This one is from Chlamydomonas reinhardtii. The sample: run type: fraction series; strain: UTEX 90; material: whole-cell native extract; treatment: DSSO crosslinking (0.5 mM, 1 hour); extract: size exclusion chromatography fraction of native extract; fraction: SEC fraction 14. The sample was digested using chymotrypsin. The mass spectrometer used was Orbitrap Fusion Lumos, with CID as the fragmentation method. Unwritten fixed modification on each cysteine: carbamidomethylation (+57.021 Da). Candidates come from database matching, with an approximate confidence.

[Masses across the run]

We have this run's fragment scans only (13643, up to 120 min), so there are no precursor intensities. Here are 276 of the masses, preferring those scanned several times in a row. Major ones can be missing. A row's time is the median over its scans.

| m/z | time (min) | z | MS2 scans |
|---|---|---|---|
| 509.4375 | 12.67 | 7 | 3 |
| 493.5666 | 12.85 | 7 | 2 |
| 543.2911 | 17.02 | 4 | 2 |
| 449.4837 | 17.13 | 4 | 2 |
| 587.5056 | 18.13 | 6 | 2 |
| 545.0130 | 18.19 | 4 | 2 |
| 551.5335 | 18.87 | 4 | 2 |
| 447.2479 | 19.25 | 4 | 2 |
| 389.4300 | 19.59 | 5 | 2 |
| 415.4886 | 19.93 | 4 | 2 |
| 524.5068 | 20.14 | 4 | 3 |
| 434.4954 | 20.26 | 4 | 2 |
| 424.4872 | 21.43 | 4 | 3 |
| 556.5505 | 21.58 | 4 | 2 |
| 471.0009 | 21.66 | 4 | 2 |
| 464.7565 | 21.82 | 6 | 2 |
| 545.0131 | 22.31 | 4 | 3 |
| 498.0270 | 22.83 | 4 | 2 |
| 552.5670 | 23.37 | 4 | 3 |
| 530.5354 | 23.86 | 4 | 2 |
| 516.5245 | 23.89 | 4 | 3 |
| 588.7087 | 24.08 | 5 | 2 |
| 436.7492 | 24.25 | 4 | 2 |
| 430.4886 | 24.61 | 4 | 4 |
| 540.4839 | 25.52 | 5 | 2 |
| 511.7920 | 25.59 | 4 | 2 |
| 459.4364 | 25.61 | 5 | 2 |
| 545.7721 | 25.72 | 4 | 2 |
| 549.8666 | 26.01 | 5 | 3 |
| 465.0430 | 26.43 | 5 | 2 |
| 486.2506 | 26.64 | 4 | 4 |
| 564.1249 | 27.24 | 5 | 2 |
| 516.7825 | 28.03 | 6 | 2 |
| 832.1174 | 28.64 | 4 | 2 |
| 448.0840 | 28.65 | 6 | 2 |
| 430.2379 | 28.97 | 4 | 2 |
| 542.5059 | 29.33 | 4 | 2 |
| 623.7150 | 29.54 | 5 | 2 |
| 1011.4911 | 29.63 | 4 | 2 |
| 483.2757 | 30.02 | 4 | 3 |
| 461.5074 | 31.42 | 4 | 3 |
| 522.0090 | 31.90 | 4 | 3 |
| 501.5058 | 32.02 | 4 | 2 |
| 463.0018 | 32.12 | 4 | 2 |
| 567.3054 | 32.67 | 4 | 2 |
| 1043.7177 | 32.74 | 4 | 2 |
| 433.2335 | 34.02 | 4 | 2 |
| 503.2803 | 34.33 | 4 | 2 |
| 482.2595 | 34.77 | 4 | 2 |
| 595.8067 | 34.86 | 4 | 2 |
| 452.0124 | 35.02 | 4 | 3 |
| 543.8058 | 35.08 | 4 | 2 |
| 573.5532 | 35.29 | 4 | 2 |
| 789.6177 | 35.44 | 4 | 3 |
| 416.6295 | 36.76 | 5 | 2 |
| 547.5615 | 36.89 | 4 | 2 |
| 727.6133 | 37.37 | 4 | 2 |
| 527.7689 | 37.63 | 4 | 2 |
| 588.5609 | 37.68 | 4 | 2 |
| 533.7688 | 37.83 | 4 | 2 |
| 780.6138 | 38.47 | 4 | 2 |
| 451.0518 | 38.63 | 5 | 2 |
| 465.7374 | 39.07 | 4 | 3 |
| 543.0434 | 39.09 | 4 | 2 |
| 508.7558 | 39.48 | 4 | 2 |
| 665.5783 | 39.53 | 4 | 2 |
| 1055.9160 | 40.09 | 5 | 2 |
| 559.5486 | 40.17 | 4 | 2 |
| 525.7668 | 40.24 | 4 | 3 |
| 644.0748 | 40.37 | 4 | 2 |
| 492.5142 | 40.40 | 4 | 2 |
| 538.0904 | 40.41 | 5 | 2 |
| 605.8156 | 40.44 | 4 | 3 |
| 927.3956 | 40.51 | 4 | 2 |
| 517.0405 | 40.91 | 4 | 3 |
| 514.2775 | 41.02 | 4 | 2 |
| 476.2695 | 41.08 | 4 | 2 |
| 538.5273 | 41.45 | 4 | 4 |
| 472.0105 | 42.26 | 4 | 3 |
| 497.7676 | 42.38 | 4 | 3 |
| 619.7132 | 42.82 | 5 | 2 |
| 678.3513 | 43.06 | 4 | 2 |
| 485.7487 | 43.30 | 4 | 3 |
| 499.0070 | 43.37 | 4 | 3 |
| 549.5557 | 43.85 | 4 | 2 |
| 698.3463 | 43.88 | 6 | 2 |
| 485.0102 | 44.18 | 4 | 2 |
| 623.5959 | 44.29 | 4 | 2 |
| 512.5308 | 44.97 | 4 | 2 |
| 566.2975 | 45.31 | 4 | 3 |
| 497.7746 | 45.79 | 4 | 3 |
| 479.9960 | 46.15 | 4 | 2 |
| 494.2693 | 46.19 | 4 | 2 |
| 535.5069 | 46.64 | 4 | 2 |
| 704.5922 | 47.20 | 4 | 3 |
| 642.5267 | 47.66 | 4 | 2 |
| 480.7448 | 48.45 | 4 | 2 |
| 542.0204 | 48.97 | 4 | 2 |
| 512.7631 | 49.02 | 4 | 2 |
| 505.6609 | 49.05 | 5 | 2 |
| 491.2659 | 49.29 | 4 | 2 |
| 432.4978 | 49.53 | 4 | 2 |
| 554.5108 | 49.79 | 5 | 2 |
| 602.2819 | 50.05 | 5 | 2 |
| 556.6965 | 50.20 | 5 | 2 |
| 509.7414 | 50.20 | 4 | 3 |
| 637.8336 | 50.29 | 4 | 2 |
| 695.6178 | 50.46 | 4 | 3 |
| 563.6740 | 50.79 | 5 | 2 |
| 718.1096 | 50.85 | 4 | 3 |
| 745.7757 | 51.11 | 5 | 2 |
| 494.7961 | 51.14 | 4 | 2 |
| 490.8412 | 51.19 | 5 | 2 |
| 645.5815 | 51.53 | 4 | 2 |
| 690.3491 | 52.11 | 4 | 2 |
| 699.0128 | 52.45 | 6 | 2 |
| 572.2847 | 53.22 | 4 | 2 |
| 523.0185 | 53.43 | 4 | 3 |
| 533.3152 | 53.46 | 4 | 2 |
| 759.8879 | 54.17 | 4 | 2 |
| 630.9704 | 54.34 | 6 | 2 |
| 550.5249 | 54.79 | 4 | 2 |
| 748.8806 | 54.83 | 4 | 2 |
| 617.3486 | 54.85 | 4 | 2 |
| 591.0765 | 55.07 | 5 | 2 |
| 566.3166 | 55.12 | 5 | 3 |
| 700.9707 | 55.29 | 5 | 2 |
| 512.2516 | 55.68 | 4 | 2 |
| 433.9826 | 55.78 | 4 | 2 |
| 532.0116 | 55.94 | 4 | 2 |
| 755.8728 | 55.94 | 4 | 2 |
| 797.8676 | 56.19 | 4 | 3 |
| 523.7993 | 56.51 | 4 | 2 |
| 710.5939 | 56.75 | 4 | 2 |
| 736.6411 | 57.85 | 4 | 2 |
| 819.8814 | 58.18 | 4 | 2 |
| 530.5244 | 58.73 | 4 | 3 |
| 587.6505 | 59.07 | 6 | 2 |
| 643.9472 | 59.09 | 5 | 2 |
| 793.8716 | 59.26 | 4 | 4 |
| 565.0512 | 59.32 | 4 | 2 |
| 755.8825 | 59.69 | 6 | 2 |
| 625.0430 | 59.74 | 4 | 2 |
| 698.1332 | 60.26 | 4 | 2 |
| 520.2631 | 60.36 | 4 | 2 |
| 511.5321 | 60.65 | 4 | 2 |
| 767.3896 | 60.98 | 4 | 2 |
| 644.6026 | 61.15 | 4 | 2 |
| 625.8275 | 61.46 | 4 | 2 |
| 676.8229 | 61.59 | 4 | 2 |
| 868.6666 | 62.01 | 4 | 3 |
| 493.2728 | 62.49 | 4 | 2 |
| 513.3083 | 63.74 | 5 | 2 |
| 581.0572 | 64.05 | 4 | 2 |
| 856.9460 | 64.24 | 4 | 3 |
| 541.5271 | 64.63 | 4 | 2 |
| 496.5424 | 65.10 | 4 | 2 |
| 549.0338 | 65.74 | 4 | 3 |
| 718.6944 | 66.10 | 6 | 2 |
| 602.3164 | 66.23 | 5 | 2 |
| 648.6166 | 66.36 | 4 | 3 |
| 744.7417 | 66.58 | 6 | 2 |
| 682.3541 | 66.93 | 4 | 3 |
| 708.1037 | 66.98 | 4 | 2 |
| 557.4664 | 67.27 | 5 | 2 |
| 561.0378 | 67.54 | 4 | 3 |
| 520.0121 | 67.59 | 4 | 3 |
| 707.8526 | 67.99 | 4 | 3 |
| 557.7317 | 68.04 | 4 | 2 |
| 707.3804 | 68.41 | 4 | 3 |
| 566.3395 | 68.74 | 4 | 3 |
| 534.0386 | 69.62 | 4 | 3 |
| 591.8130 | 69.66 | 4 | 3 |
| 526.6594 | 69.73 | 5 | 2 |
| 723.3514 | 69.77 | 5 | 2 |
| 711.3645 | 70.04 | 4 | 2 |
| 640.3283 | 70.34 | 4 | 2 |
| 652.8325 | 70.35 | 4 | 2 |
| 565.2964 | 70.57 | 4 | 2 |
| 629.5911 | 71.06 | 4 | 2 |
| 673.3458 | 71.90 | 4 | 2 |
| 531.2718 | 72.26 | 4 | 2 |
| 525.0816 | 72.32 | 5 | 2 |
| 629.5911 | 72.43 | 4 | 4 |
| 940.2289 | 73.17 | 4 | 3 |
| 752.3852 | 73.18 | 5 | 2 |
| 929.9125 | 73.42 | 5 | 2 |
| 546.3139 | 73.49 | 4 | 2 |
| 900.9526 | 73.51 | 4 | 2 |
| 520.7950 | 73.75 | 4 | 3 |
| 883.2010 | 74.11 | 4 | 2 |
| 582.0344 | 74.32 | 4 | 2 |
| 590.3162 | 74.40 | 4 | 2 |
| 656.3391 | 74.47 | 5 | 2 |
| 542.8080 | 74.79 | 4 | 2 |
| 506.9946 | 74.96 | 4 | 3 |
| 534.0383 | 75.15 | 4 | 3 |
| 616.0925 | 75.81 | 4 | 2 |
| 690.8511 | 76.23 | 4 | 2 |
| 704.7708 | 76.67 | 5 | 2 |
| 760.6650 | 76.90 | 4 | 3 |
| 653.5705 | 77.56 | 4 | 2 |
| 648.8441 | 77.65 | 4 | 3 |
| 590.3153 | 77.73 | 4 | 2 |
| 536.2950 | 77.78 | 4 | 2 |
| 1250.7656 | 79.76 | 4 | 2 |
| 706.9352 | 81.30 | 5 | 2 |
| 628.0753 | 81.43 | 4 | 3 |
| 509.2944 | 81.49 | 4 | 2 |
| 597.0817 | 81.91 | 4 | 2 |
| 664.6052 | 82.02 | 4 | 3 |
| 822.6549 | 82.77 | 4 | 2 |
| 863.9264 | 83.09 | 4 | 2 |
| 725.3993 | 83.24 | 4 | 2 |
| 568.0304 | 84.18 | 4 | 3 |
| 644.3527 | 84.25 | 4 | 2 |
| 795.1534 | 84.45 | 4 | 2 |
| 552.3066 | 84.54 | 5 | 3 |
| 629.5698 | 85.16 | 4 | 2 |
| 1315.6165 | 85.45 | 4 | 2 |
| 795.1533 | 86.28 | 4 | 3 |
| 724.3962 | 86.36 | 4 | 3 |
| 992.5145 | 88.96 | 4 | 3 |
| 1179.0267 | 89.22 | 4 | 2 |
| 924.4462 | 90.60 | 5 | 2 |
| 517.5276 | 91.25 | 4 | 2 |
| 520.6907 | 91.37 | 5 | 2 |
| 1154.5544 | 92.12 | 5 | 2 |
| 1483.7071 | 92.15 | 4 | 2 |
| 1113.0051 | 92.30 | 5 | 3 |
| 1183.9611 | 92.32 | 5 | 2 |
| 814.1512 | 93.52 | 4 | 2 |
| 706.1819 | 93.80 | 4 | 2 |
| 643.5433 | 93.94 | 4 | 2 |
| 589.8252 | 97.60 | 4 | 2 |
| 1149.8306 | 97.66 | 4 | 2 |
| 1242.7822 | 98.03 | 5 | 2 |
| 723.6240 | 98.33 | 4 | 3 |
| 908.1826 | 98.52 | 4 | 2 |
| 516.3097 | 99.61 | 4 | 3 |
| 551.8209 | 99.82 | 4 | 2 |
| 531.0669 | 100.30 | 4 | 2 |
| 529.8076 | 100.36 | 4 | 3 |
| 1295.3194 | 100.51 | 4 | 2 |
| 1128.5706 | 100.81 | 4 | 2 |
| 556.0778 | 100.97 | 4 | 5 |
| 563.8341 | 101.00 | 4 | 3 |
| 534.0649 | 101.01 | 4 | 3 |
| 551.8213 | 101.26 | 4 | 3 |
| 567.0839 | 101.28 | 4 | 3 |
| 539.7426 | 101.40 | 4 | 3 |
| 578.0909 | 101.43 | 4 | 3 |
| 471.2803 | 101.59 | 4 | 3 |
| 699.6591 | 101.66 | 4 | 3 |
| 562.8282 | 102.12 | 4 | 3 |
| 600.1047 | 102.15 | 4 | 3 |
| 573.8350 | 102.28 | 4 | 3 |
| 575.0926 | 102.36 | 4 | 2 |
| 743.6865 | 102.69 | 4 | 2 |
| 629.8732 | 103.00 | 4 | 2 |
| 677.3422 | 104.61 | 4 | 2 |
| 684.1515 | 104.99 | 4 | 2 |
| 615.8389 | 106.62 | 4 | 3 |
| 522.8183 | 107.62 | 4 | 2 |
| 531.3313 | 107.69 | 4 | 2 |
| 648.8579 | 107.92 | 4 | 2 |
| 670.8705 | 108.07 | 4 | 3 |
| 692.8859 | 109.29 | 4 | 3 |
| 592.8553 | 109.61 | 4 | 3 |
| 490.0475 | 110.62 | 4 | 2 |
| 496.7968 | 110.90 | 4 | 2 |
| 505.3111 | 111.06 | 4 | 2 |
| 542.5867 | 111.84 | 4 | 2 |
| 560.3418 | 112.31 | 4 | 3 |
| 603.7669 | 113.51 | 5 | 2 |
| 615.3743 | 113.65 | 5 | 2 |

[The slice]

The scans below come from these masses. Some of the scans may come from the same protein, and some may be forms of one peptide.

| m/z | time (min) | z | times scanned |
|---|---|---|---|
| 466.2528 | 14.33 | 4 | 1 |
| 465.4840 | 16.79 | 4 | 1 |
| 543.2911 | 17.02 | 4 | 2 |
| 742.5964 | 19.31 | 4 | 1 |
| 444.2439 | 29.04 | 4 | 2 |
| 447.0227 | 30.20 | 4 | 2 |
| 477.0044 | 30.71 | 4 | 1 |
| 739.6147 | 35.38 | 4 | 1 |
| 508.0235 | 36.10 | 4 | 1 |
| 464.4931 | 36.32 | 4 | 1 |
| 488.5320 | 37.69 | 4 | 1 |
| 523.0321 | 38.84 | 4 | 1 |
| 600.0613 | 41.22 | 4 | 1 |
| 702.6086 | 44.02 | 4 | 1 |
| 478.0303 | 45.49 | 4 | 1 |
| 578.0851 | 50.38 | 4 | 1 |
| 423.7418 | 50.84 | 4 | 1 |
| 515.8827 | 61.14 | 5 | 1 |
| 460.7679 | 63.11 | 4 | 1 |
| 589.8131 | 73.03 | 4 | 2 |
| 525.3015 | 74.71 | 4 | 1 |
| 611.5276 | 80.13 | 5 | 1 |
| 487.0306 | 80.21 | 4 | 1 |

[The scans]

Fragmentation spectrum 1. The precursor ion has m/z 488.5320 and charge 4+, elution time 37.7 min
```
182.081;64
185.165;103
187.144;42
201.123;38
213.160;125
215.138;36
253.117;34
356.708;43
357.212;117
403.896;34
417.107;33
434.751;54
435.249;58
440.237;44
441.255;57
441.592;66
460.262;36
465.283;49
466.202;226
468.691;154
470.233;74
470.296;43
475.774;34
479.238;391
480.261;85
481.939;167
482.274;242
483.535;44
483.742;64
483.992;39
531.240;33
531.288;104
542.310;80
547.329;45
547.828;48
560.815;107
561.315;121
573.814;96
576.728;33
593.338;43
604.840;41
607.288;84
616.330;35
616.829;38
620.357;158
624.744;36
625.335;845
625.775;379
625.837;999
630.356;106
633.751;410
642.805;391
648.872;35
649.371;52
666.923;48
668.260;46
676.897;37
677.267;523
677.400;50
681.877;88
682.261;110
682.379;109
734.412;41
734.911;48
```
Putative peptide: RQAKDLGVPKDIVERNL - high, 90%
From: Transcriptional regulatory protein (CHLRE_02g097550v5, A0A2K3E242)
Explained peaks: b6 2+ = 356.708; b8 2+ = 434.751; b8 2+ iso1 = 435.249; b12 3+ = 441.255; b12 3+ iso1 = 441.592; y4 = 531.288; y9 2+ = 542.310; b10 2+ = 547.329; b10 2+ iso1 = 547.828; b11 2+ = 604.840; y11 2+ = 620.357; y5 = 630.356; y12 2+ = 676.897; y12 2+ iso1 = 677.400; y13 2+ = 734.412; y13 2+ iso1 = 734.911

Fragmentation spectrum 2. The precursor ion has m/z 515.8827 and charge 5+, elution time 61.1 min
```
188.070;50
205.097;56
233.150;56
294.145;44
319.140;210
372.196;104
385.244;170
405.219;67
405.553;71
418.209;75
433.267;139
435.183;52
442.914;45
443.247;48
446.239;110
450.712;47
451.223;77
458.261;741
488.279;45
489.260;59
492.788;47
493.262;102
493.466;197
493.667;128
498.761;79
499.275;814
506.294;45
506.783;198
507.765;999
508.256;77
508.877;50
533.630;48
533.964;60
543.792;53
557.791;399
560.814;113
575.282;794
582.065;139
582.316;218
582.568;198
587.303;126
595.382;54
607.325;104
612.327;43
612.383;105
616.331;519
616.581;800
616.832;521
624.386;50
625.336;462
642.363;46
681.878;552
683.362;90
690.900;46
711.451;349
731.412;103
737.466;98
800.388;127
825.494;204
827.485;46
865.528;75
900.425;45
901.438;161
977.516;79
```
Putative peptide: IHRDENLVHVLETQRAAGRTLF - high, 90%
From: 5'-nucleotidase (CHLRE_10g456900v5, A0A2K3DBK2)
Explained peaks: b9 3+ = 372.196; b10 3+ = 405.219; b10 3+ iso1 = 405.553; b11 3+ = 442.914; internal VLET = 443.247; b8 2+ = 489.260; y14 3+ = 533.630; y14 3+ iso1 = 533.964; b9 2+ = 557.791; y10 2+ = 560.814; b10 2+ = 607.325; y11-H2O 2+ = 616.331; y11-H2O 2+ iso1 = 616.832; y11 2+ = 625.336; y17 3+ = 642.363; y12 2+ = 681.878; y13 2+ = 731.412; b8 = 977.516

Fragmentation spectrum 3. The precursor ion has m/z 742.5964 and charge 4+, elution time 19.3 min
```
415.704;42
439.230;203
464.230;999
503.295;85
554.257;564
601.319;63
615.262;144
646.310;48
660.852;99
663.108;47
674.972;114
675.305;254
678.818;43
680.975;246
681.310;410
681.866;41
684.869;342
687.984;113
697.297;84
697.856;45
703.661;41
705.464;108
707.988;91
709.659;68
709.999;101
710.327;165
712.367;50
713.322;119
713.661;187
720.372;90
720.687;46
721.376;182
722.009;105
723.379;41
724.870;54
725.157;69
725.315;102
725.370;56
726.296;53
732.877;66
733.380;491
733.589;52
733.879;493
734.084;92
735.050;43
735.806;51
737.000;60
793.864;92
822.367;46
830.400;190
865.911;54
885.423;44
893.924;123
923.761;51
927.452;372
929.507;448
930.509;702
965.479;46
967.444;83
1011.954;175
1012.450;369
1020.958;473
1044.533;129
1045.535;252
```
Putative peptide: QADIDRASHEHKDHGDVEPPDDSRQL - low, 60%; else other - low, 40%
From: Dynein, 78 kDa intermediate chain, flagellar outer arm (ODA9, Q39578), if the peptide is right
Explained peaks: y7 2+ = 415.704; y8 2+ = 464.230; y4 = 503.295; b18 3+ = 680.975; b18 3+ iso1 = 681.310; b19 3+ = 713.322; b19 3+ iso1 = 713.661; b22 3+ = 822.367; y7 = 830.400; y8 = 927.452; b18-H2O 2+ = 1011.954; b18-NH3 2+ = 1012.450; b18 2+ = 1020.958

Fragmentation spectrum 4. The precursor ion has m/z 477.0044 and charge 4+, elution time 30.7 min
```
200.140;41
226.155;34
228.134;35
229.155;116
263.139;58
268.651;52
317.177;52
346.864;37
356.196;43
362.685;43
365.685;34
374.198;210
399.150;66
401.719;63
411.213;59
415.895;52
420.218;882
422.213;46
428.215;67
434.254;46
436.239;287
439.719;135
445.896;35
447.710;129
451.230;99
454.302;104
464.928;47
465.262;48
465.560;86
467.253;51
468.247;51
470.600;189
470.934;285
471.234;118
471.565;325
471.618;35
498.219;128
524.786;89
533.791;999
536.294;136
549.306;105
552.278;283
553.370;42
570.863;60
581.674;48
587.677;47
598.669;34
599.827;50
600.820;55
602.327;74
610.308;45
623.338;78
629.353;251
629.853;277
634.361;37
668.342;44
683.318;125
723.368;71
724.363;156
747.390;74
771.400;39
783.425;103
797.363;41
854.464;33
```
Putative peptide: unknown

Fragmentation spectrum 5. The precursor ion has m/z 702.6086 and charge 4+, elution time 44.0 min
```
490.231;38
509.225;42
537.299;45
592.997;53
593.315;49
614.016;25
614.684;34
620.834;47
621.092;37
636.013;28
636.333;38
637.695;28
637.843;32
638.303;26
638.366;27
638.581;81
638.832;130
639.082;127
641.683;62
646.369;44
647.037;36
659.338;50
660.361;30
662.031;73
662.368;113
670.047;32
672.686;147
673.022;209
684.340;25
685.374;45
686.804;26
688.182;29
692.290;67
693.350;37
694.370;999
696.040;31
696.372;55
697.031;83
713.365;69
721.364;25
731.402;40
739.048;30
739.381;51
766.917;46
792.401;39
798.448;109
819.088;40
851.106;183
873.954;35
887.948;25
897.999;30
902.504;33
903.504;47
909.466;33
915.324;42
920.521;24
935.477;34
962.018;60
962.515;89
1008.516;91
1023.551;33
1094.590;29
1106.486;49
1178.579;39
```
Putative peptide: AGGAPPAAAGAPADEAAAAEAGAGAGGKRPHVL - low, 60%; else other - low, 40%
From: RNA helicase (CHLRE_12g540200v5, A0A2K3D6Z4), if the peptide is right
Explained peaks: b8 = 593.315; y14 2+ = 660.361; y22 3+ = 672.686; y22 3+ iso1 = 673.022; y23 3+ = 696.372; b10 = 721.364; y16 2+ = 731.402; y25 3+ = 739.048; y25 3+ iso1 = 739.381; y17 2+ = 766.917; b11 = 792.401; y29 3+ = 851.106; y22 2+ = 1008.516

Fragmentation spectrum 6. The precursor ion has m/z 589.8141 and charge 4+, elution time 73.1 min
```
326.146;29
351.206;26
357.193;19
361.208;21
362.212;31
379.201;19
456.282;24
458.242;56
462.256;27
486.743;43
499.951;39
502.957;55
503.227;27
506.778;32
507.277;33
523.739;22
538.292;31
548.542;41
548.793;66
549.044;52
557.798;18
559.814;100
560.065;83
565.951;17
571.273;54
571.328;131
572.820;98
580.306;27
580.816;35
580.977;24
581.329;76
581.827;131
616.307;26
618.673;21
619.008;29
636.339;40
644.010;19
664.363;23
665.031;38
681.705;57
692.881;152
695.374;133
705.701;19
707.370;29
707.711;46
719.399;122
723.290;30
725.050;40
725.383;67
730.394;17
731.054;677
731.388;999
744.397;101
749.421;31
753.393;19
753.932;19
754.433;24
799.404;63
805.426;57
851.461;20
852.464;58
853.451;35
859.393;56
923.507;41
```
Putative peptide: QVKSQRSQTDLLIDQLHEAF - very high, 98%
From: Dynein alpha chain, flagellar outer arm (ODA11, Q39610)
Explained peaks: b12 3+ = 462.256; y8 2+ = 486.743; b13 3+ = 499.951; y4 = 503.227; b14 3+ = 538.292; y19 4+ = 557.798; b5 = 571.328; b15 3+ = 580.977; y5 = 616.307; b16 3+ = 618.673; b16 3+ iso1 = 619.008; b11 2+ = 636.339; b17 3+ = 664.363; b12 2+ = 692.881; b18 3+ = 707.370; b19 3+ = 731.054; b19 3+ iso1 = 731.388; b13 2+ = 749.421; y7 = 859.393

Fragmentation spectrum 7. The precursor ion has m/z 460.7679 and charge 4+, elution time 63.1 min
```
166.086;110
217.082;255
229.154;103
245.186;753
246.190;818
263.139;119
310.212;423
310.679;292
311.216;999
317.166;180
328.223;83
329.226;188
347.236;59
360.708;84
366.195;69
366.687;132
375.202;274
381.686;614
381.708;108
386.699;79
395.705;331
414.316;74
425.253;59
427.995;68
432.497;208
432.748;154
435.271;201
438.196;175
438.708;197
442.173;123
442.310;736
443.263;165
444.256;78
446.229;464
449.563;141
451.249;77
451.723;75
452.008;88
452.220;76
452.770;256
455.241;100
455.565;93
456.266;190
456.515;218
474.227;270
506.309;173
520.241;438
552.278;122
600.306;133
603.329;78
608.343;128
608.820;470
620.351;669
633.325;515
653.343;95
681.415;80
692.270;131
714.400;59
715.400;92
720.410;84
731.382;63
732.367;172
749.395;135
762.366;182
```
Putative peptide: no reliable match

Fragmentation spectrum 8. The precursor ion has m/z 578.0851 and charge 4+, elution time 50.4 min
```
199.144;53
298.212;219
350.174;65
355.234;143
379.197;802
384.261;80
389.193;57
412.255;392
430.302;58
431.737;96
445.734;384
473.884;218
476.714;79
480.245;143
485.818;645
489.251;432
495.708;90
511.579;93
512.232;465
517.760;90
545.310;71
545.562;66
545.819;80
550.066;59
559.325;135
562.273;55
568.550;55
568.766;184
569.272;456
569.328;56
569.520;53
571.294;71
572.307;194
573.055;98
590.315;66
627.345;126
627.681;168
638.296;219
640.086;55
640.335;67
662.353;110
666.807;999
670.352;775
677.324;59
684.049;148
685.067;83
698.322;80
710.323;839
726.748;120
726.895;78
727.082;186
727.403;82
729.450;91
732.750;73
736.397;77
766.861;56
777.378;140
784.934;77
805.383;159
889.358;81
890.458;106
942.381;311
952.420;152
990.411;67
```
Putative peptide: [Acetyl]-SKSKPQLREQDLKALDVAKL - high, 85%; else other - very low, 15%
From: Elongation factor Tu, chloroplastic (CHLRE_02g098450v5, A8I232)
Explained peaks: y4 = 430.302; y9 2+ = 485.818; b16 3+ = 627.345; b16 3+ iso1 = 627.681; b11 2+ = 670.352; b18 3+ = 684.049; b19 3+ = 726.748; b12 2+ = 726.895; b19 3+ iso1 = 727.082; y7 = 729.450

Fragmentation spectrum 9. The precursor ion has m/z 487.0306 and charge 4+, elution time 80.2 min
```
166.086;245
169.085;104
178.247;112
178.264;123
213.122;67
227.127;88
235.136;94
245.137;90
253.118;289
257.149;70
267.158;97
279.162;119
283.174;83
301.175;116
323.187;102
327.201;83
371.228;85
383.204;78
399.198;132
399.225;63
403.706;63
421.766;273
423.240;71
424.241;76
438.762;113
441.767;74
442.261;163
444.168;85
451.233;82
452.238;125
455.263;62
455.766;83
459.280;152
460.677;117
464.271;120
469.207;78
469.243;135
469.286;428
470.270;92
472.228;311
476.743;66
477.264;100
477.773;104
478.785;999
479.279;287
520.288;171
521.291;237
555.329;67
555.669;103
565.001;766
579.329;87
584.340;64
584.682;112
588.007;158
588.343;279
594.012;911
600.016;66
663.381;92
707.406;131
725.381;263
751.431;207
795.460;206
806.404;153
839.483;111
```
Putative peptide: PLTKDELIAKLKDAGVSF - high, 90%
From: YbaK/aminoacyl-tRNA synthetase-associated domain-containing protein (CHLRE_10g425950v5, A0A2K3D9I0)
Explained peaks: y1 = 166.086; y2 = 253.118; b7 2+ = 399.225; b8 2+ = 455.766; y13 3+ = 464.271; b10 2+ = 555.329; b16 3+ = 565.001; b17 3+ = 594.012

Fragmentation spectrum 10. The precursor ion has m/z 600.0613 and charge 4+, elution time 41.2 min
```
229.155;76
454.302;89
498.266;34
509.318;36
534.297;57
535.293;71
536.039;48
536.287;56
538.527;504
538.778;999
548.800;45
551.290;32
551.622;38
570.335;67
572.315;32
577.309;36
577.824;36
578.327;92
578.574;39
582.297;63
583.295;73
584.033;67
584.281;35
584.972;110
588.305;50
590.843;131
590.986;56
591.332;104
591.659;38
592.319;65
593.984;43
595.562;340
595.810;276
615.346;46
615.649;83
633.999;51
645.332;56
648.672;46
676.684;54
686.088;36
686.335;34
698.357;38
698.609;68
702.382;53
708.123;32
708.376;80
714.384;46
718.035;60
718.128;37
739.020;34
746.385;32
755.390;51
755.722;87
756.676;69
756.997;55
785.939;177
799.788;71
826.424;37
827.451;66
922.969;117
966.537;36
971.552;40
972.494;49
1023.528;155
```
Putative peptide: NAQLERERQEALAAATGGGAAAGGK - low, 60%; else other - low, 40%
From: Histone deacetylase domain-containing protein (CHLRE_11g477800v5, A0A2K3D8H4), if the peptide is right
Explained peaks: b15 3+ = 551.290; b15 3+ iso1 = 551.622; y15 2+ = 572.315; b16 3+ = 584.972; y8 = 588.305; p-H2O 4+ = 595.562; p-NH3 4+ = 595.810; y9 = 645.332; y10 = 746.385; b13 2+ = 755.390; b15 2+ = 826.424

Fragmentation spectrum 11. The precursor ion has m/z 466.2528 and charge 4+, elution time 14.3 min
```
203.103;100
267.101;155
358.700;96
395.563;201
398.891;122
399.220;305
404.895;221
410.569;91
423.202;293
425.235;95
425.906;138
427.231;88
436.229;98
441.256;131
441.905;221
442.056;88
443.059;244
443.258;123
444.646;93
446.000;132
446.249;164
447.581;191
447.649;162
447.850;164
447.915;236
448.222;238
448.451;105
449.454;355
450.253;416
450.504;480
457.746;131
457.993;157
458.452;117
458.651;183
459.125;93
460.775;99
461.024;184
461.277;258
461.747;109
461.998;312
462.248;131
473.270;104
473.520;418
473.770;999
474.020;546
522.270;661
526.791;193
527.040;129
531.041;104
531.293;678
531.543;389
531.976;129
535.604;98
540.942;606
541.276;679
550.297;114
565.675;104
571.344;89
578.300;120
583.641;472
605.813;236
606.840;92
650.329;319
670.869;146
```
Putative peptide: IKERESKNNLQVTRM[Oxidation] - high, 90%
From: Dynein alpha chain, flagellar outer arm (ODA11, Q39610)
Explained peaks: b10 3+ = 404.895; y3 = 423.202; b11 3+ = 447.581; b11 3+ iso1 = 447.915; p-CH4SO 4+ = 450.253; p-CH4SO 4+ iso1 = 450.504; p-H2O 4+ = 461.747; p-NH3 4+ = 461.998; p-NH3 4+ iso1 = 462.248; y4 = 522.270; y13 3+ = 540.942; y13 3+ iso1 = 541.276; b9 2+ = 550.297; y14 3+ = 583.641; b10 2+ = 606.840; y5 = 650.329; b11 2+ = 670.869

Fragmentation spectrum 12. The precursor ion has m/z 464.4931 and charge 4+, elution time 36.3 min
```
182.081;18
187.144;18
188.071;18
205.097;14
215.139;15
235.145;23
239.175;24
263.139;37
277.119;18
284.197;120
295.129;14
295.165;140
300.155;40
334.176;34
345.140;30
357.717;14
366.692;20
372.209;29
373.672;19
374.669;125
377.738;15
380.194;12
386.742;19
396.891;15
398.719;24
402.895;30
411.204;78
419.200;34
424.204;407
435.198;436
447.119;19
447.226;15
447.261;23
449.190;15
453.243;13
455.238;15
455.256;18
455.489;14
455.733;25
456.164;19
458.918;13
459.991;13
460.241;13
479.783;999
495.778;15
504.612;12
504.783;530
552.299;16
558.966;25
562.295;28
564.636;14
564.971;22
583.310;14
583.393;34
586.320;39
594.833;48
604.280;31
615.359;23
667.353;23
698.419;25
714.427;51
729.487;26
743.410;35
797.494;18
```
Putative peptide: QERIRIPDDKMKYY - high, 90%
From: Geranylgeranyl diphosphate reductase, chloroplastic (CHLRE_01g050950v5, A8HNE8)
Explained peaks: y1 = 182.081; y2 = 345.140; y5 2+ = 366.692; y6 2+ = 424.204; p-H2O 4+ = 459.991; p-NH3 4+ = 460.241; b8-H2O 2+ = 495.778; b8 2+ = 504.783; b9 2+ = 562.295; y4 = 604.280

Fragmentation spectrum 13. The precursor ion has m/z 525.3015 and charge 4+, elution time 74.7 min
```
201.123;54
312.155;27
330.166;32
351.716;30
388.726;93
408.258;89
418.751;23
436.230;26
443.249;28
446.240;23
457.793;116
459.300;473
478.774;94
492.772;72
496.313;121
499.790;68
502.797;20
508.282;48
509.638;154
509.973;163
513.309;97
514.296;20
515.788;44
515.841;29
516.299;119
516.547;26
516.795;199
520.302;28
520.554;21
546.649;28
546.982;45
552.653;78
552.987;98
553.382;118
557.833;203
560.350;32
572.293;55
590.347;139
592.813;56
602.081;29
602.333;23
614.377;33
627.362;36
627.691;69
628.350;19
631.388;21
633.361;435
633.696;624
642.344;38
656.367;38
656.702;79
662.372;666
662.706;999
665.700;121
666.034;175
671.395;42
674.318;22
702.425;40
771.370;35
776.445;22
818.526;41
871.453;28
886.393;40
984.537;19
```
Putative peptide: ISELEGKNLAEVIAAGRSKL - very high, 99%
From: Uncharacterized protein (CHLRE_02g143050v5, A8J0R4)
Explained peaks: b2 = 201.123; b3-H2O = 312.155; b3 = 330.166; y7 2+ = 351.716; y8 2+ = 408.258; b8 2+ = 436.230; b4 = 443.249; y9 2+ = 457.793; b9 2+ = 492.772; y15 3+ = 509.638; y15 3+ iso1 = 509.973; y10-H2O 2+ = 513.309; y16 3+ = 552.653; y16 3+ iso1 = 552.987; y11 2+ = 557.833; y5 = 560.350; b5 = 572.293; y17 3+ = 590.347; b11 2+ = 592.813; y12 2+ = 614.377; y6 = 631.388; y18 3+ = 633.361; y18 3+ iso1 = 633.696; b12 2+ = 642.344; b19 3+ = 656.367; b19 3+ iso1 = 656.702; y19 3+ = 662.372; y19 3+ iso1 = 662.706; y13 2+ = 671.395; y7 = 702.425; b8 = 871.453; b9 = 984.537

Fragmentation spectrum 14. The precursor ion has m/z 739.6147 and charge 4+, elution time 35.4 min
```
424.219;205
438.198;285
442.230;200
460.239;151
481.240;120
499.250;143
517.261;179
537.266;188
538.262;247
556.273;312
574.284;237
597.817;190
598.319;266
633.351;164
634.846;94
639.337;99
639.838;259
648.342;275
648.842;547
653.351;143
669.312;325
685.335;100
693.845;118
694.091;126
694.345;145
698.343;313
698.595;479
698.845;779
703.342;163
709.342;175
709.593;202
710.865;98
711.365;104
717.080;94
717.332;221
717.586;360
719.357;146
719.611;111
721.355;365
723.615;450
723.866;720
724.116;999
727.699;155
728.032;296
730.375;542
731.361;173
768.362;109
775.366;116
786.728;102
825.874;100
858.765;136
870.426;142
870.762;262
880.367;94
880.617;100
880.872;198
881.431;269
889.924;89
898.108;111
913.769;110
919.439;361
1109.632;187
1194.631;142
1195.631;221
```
Putative peptide: AKM[Oxidation]AVEETRM[Oxidation]GVAEDKVVKNHFASEF - high, 90%
From: alcohol dehydrogenase (adhE, Q1RS84)
Explained peaks: y13 3+ = 517.261; y11 2+ = 653.351; y12 2+ = 710.865; b7-CH4SO = 711.365; p-CH4SO 4+ = 723.615; p-CH4SO 4+ iso1 = 723.866; p-CH4SO 4+ iso2 = 724.116; y19 3+ = 727.699; y19 3+ iso1 = 728.032; b14 2+ = 768.362; b7 = 775.366; b15 2+ = 825.874; b23 3+ = 858.765; y23 3+ = 870.426; y23 3+ iso1 = 870.762; b16 2+ = 889.924; y24 3+ = 919.439

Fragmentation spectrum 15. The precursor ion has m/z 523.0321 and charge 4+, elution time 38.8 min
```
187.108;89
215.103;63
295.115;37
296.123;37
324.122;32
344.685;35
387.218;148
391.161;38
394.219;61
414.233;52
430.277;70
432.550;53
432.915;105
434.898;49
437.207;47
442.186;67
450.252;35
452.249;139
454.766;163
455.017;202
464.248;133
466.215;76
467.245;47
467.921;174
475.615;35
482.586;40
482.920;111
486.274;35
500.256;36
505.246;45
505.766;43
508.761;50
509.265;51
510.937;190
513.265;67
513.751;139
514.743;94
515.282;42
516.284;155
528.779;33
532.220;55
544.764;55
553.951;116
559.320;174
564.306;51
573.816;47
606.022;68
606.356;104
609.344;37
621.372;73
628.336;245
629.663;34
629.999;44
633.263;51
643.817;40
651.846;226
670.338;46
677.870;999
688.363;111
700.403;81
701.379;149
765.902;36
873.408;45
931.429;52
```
Putative peptide: SLKVRDM[Oxidation]VTAGQVEEARAL - high, 90%
From: Proton pump-interactor 1 (CHLRE_03g194350v5, A0A2K3DYI3)
Explained peaks: y6 2+ = 344.685; y7 2+ = 394.219; y4 = 430.277; b12 3+ = 434.898; b13 3+ = 467.921; b14 3+ = 510.937; b15 3+ = 553.951; y5 = 559.320; b17 3+ = 629.663; b17 3+ iso1 = 629.999; b12 2+ = 651.846; y6 = 688.363; b13 2+ = 701.379; b14 2+ = 765.902

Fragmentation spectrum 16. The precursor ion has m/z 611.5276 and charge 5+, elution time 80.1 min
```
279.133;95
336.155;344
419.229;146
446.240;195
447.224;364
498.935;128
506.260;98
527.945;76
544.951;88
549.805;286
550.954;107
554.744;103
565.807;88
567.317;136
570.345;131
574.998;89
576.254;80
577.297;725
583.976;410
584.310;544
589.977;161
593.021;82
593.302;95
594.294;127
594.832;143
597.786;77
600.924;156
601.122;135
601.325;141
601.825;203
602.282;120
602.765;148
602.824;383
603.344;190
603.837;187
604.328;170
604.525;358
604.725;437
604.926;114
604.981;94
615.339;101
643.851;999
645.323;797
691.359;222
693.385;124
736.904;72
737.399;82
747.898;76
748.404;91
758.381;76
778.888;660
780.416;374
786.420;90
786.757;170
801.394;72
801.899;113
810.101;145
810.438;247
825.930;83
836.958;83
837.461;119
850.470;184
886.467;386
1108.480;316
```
Putative peptide: GGKANPTADDVNKILSSVGVEAEAEKVNKL - high, 90%
From: Uncharacterized protein (CHLRE_02g143050v5, A8J0R4)
Explained peaks: b15 3+ = 498.935; b16 3+ = 527.945; y10 2+ = 565.807; b18 3+ = 589.977; y11 2+ = 615.339; y12 2+ = 643.851; b14 2+ = 691.359; y13 2+ = 693.385; y14 2+ = 736.904; y14 2+ iso1 = 737.399; b15 2+ = 747.898; b15 2+ iso1 = 748.404; y15 2+ = 780.416; y22 3+ = 786.420; y22 3+ iso1 = 786.757; y23 3+ = 810.101; y23 3+ iso1 = 810.438; b17-H2O 2+ = 825.930; y16 2+ = 836.958; y16 2+ iso1 = 837.461

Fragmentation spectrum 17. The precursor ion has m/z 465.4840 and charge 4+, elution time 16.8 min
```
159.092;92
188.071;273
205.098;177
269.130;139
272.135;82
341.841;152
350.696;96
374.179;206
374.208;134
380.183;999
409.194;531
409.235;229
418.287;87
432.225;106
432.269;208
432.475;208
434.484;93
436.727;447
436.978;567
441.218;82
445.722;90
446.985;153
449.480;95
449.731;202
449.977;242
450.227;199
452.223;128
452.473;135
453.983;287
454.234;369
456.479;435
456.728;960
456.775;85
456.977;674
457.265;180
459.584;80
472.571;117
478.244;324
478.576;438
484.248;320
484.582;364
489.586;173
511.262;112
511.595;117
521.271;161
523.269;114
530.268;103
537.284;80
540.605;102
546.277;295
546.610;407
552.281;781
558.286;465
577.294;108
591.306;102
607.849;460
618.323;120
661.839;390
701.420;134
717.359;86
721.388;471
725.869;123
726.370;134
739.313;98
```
Putative peptide: DRHQSDRKDSIKTSW - very high, 99%
From: Uncharacterized protein (CHLRE_06g289550v5, A8J2G4)
Explained peaks: imm. W = 159.092; y1 = 205.098; b4 2+ = 269.130; b2 = 272.135; b8 3+ = 341.841; y9 3+ = 374.208; b9 3+ = 380.183; b3 = 409.194; y14 4+ = 436.727; y14 4+ iso1 = 436.978; y12 3+ = 484.248; y12 3+ iso1 = 484.582; b12 3+ = 489.586; y4 = 521.271; b13 3+ = 523.269; b14 3+ = 552.281; y10 2+ = 618.323; y11 2+ = 661.839; y12-NH3 2+ = 717.359; y6 = 721.388; y12 2+ = 725.869; y12 2+ iso1 = 726.370; b6 = 739.313

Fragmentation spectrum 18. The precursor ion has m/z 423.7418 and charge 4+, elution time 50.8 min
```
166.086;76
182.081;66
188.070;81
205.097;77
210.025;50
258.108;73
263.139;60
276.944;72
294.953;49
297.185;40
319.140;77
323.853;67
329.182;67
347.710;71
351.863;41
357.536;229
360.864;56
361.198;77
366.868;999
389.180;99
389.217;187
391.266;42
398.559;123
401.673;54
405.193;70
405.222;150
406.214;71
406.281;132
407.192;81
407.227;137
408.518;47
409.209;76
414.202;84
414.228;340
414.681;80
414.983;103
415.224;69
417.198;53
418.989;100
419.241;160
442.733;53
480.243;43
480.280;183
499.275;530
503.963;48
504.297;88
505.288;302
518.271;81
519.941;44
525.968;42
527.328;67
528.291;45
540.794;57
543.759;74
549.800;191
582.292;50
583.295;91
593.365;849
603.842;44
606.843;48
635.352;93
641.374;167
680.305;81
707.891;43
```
Putative peptide: KNELERNITIKLGY at M+1 - high, 90%
From: Elongation factor Tu, chloroplastic (CHLRE_02g098450v5, A8I232)
Explained peaks: y1 = 182.081; y5 2+ = 297.185; internal NIT = 329.182; y6 2+ = 347.710; b9 3+ = 366.868; p-H2O 4+ = 418.989; p-H2O 4+ iso1 = 419.241; b7 2+ = 442.733; y4 = 480.280; b8 2+ = 499.275; b13 3+ = 503.963; b13 3+ iso1 = 504.297; b9-H2O 2+ = 540.794; b9 2+ = 549.800; y5 = 593.365; y10 2+ = 603.842

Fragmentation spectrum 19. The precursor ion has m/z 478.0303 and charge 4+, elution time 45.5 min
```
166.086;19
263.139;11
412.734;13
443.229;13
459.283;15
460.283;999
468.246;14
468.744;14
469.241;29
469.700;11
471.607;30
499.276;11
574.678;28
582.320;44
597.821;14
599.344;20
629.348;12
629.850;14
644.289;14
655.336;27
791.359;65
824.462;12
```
Putative peptide: VRVPRPPYNDDLVKKL - low, 60%; else other - low, 40%
From: Proton pump-interactor 1 (CHLRE_03g194350v5, A0A2K3DYI3), if the peptide is right
Explained peaks: b10 2+ = 597.821; b11 2+ = 655.336

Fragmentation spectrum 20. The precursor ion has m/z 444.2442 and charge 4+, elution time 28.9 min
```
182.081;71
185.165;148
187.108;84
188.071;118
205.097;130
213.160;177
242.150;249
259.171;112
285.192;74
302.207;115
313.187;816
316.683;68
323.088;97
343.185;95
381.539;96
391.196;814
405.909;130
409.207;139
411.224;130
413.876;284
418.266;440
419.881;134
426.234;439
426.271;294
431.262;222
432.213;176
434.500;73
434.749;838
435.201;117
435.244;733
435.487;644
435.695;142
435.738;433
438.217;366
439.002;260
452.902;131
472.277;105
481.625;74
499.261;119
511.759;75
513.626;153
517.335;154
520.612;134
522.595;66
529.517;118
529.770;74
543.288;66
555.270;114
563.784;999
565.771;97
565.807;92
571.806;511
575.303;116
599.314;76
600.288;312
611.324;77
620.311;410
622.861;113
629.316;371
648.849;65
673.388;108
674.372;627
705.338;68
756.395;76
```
Putative peptide: KMISPSNREVDVGKTL - moderate, 65%; else other - very low, 35%
From: Geranylgeranyl diphosphate reductase, chloroplastic (CHLRE_01g050950v5, A8HNE8), if the peptide is right
Explained peaks: y5 2+ = 259.171; y6 2+ = 316.683; b10 3+ = 381.539; y4 = 418.266; b11 3+ = 419.881; b12 3+ = 452.902; y5 = 517.335; y10 2+ = 565.807; b10 2+ = 571.806; b11-H2O 2+ = 620.311; b11 2+ = 629.316; y12-H2O 2+ = 648.849

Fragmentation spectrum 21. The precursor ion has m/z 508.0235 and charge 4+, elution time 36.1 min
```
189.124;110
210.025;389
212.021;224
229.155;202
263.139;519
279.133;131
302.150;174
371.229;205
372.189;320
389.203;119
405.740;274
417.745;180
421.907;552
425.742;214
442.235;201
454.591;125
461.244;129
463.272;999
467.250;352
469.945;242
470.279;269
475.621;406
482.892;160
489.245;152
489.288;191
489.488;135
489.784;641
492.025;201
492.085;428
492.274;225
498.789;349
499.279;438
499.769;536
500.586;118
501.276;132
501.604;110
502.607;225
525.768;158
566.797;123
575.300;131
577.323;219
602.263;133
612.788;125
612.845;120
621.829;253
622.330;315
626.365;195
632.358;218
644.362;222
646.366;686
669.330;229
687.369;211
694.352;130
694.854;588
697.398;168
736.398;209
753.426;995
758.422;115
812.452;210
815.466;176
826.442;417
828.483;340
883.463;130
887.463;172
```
Putative peptide: M[Oxidation]KKCIDNLLPKNKQPW - low, 60%; else other - low, 40%
From: FAS1 domain-containing protein (CHLRE_09g394200v5, A0A2K3DDA0), if the peptide is right
Explained peaks: y2 = 302.150; p-CH4SO 4+ = 492.025; p-CH4SO 4+ iso1 = 492.274; b9 2+ = 566.797; b12 2+ = 736.398

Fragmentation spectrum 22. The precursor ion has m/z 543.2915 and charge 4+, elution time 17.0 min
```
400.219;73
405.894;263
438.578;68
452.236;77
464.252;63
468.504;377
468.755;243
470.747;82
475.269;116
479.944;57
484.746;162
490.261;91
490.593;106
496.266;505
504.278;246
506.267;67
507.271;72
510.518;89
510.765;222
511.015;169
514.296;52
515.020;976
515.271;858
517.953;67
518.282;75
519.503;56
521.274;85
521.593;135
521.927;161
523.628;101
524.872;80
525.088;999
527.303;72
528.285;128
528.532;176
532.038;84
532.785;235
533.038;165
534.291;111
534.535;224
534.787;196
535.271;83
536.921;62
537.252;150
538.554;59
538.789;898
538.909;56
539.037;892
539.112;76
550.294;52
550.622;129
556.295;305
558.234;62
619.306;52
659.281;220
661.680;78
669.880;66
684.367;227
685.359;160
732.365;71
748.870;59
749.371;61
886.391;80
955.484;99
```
Putative peptide: VAEVREAAERRRQDERSL - high, 90%
From: Histone deacetylase interacting domain-containing protein (CHLRE_03g180800v5, A0A2K3DXQ9)
Explained peaks: y9 3+ = 405.894; y7 2+ = 452.236; y15 4+ = 468.504; y15 4+ iso1 = 468.755; b12 3+ = 475.269; y12 3+ = 496.266; y4 = 504.278; b13 3+ = 517.953; p-H2O 4+ = 538.789; p-NH3 4+ = 539.037; b10 2+ = 556.295; y5 = 619.306; b6 = 684.367; b9 = 955.484

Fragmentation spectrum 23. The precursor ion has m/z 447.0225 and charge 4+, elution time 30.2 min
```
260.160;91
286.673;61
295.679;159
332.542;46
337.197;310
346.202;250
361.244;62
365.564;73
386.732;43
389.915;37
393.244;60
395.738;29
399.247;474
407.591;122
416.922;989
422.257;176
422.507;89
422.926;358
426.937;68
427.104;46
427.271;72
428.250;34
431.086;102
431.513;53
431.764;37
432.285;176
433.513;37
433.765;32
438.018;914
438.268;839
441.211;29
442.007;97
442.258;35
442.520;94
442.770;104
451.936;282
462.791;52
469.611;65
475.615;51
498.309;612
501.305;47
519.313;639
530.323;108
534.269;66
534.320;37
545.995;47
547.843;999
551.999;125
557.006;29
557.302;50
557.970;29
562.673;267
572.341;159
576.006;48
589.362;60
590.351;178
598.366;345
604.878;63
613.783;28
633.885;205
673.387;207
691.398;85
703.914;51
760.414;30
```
Putative peptide: RIVITRNAAVTASAKTL - very high, 99%
From: Mastigoneme-like protein (Q8LRM7)
Explained peaks: y5 2+ = 260.160; y6-H2O 2+ = 286.673; y6 2+ = 295.679; b9 3+ = 332.542; y7-H2O 2+ = 337.197; y7 2+ = 346.202; y3 = 361.244; b10 3+ = 365.564; y8-H2O 2+ = 386.732; y8 2+ = 395.738; b11 3+ = 399.247; b12 3+ = 422.926; b7 2+ = 427.271; y4 = 432.285; p-H2O 4+ = 442.520; p-NH3 4+ = 442.770; b13 3+ = 451.936; b8 2+ = 462.791; b14 3+ = 475.615; b9 2+ = 498.309; y5-H2O = 501.305; y5 = 519.313; b10 2+ = 547.843; b16 3+ = 551.999; y6-H2O = 572.341; b11-H2O 2+ = 589.362; y6 = 590.351; b11 2+ = 598.366; b12 2+ = 633.885; y7-H2O = 673.387; y7 = 691.398; b14-H2O 2+ = 703.914

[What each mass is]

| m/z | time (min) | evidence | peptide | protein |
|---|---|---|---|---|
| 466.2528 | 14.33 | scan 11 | IKERESKNNLQVTRM[Oxidation] | ODA11 |
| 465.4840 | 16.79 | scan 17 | DRHQSDRKDSIKTSW | Uncharacterized protein (A8J2G4) |
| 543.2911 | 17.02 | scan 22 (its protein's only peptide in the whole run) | VAEVREAAERRRQDERSL | Histone deacetylase interacting domain-containing protein (A0A2K3DXQ9) (rests on one peptide) |
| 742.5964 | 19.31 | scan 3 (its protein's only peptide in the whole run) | QADIDRASHEHKDHGDVEPPDDSRQL (uncertain) | ODA9, if the peptide is right (rests on one peptide) |
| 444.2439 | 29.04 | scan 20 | KMISPSNREVDVGKTL (uncertain) | Geranylgeranyl diphosphate reductase, chloroplastic (A8HNE8), if the peptide is right |
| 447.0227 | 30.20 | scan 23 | RIVITRNAAVTASAKTL | Mastigoneme-like protein (Q8LRM7) |
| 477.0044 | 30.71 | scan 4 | no label | - |
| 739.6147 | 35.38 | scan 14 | AKM[Oxidation]AVEETRM[Oxidation]GVAEDKVVKNHFASEF | adhE |
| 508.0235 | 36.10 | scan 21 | M[Oxidation]KKCIDNLLPKNKQPW (uncertain) | FAS1 domain-containing protein (A0A2K3DDA0), if the peptide is right |
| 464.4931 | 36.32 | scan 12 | QERIRIPDDKMKYY | Geranylgeranyl diphosphate reductase, chloroplastic (A8HNE8) |
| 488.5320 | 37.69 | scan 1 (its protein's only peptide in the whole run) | RQAKDLGVPKDIVERNL | Transcriptional regulatory protein (A0A2K3E242) (rests on one peptide) |
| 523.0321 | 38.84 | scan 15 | SLKVRDM[Oxidation]VTAGQVEEARAL | Proton pump-interactor 1 (A0A2K3DYI3) |
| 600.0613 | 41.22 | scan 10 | NAQLERERQEALAAATGGGAAAGGK (uncertain) | Histone deacetylase domain-containing protein (A0A2K3D8H4), if the peptide is right |
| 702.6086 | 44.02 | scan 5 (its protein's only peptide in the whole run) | AGGAPPAAAGAPADEAAAAEAGAGAGGKRPHVL (uncertain) | RNA helicase (A0A2K3D6Z4), if the peptide is right (rests on one peptide) |
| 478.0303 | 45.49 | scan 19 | VRVPRPPYNDDLVKKL (uncertain) | Proton pump-interactor 1 (A0A2K3DYI3), if the peptide is right |
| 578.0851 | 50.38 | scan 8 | [Acetyl]-SKSKPQLREQDLKALDVAKL | Elongation factor Tu, chloroplastic (A8I232) |
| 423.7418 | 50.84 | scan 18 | KNELERNITIKLGY at M+1 | Elongation factor Tu, chloroplastic (A8I232) |
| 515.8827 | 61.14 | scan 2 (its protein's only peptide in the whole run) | IHRDENLVHVLETQRAAGRTLF | 5'-nucleotidase (A0A2K3DBK2) (rests on one peptide) |
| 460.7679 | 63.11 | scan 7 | no label | - |
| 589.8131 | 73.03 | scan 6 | QVKSQRSQTDLLIDQLHEAF | ODA11 |
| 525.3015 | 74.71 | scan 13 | ISELEGKNLAEVIAAGRSKL | Uncharacterized protein (A8J0R4) |
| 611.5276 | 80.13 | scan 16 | GGKANPTADDVNKILSSVGVEAEAEKVNKL | Uncharacterized protein (A8J0R4) |
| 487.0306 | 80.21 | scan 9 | PLTKDELIAKLKDAGVSF | YbaK/aminoacyl-tRNA synthetase-associated domain-containing protein (A0A2K3D9I0) |

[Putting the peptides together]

- Scans 6 and 11: 2 peptides of Dynein alpha chain, flagellar outer arm (ODA11, Q39610). These scans cover residues 997-1016 and 3367-3381 of its 4499 residues.
- Scans 8 and 18: 2 peptides of Elongation factor Tu, chloroplastic (CHLRE_02g098450v5, A8I232). These scans cover residues 2-21 and 63-76 of its 462 residues.
- Scans 13 and 16: 2 peptides of Uncharacterized protein (CHLRE_02g143050v5, A8J0R4). These scans cover residues 13-62 of its 109 residues.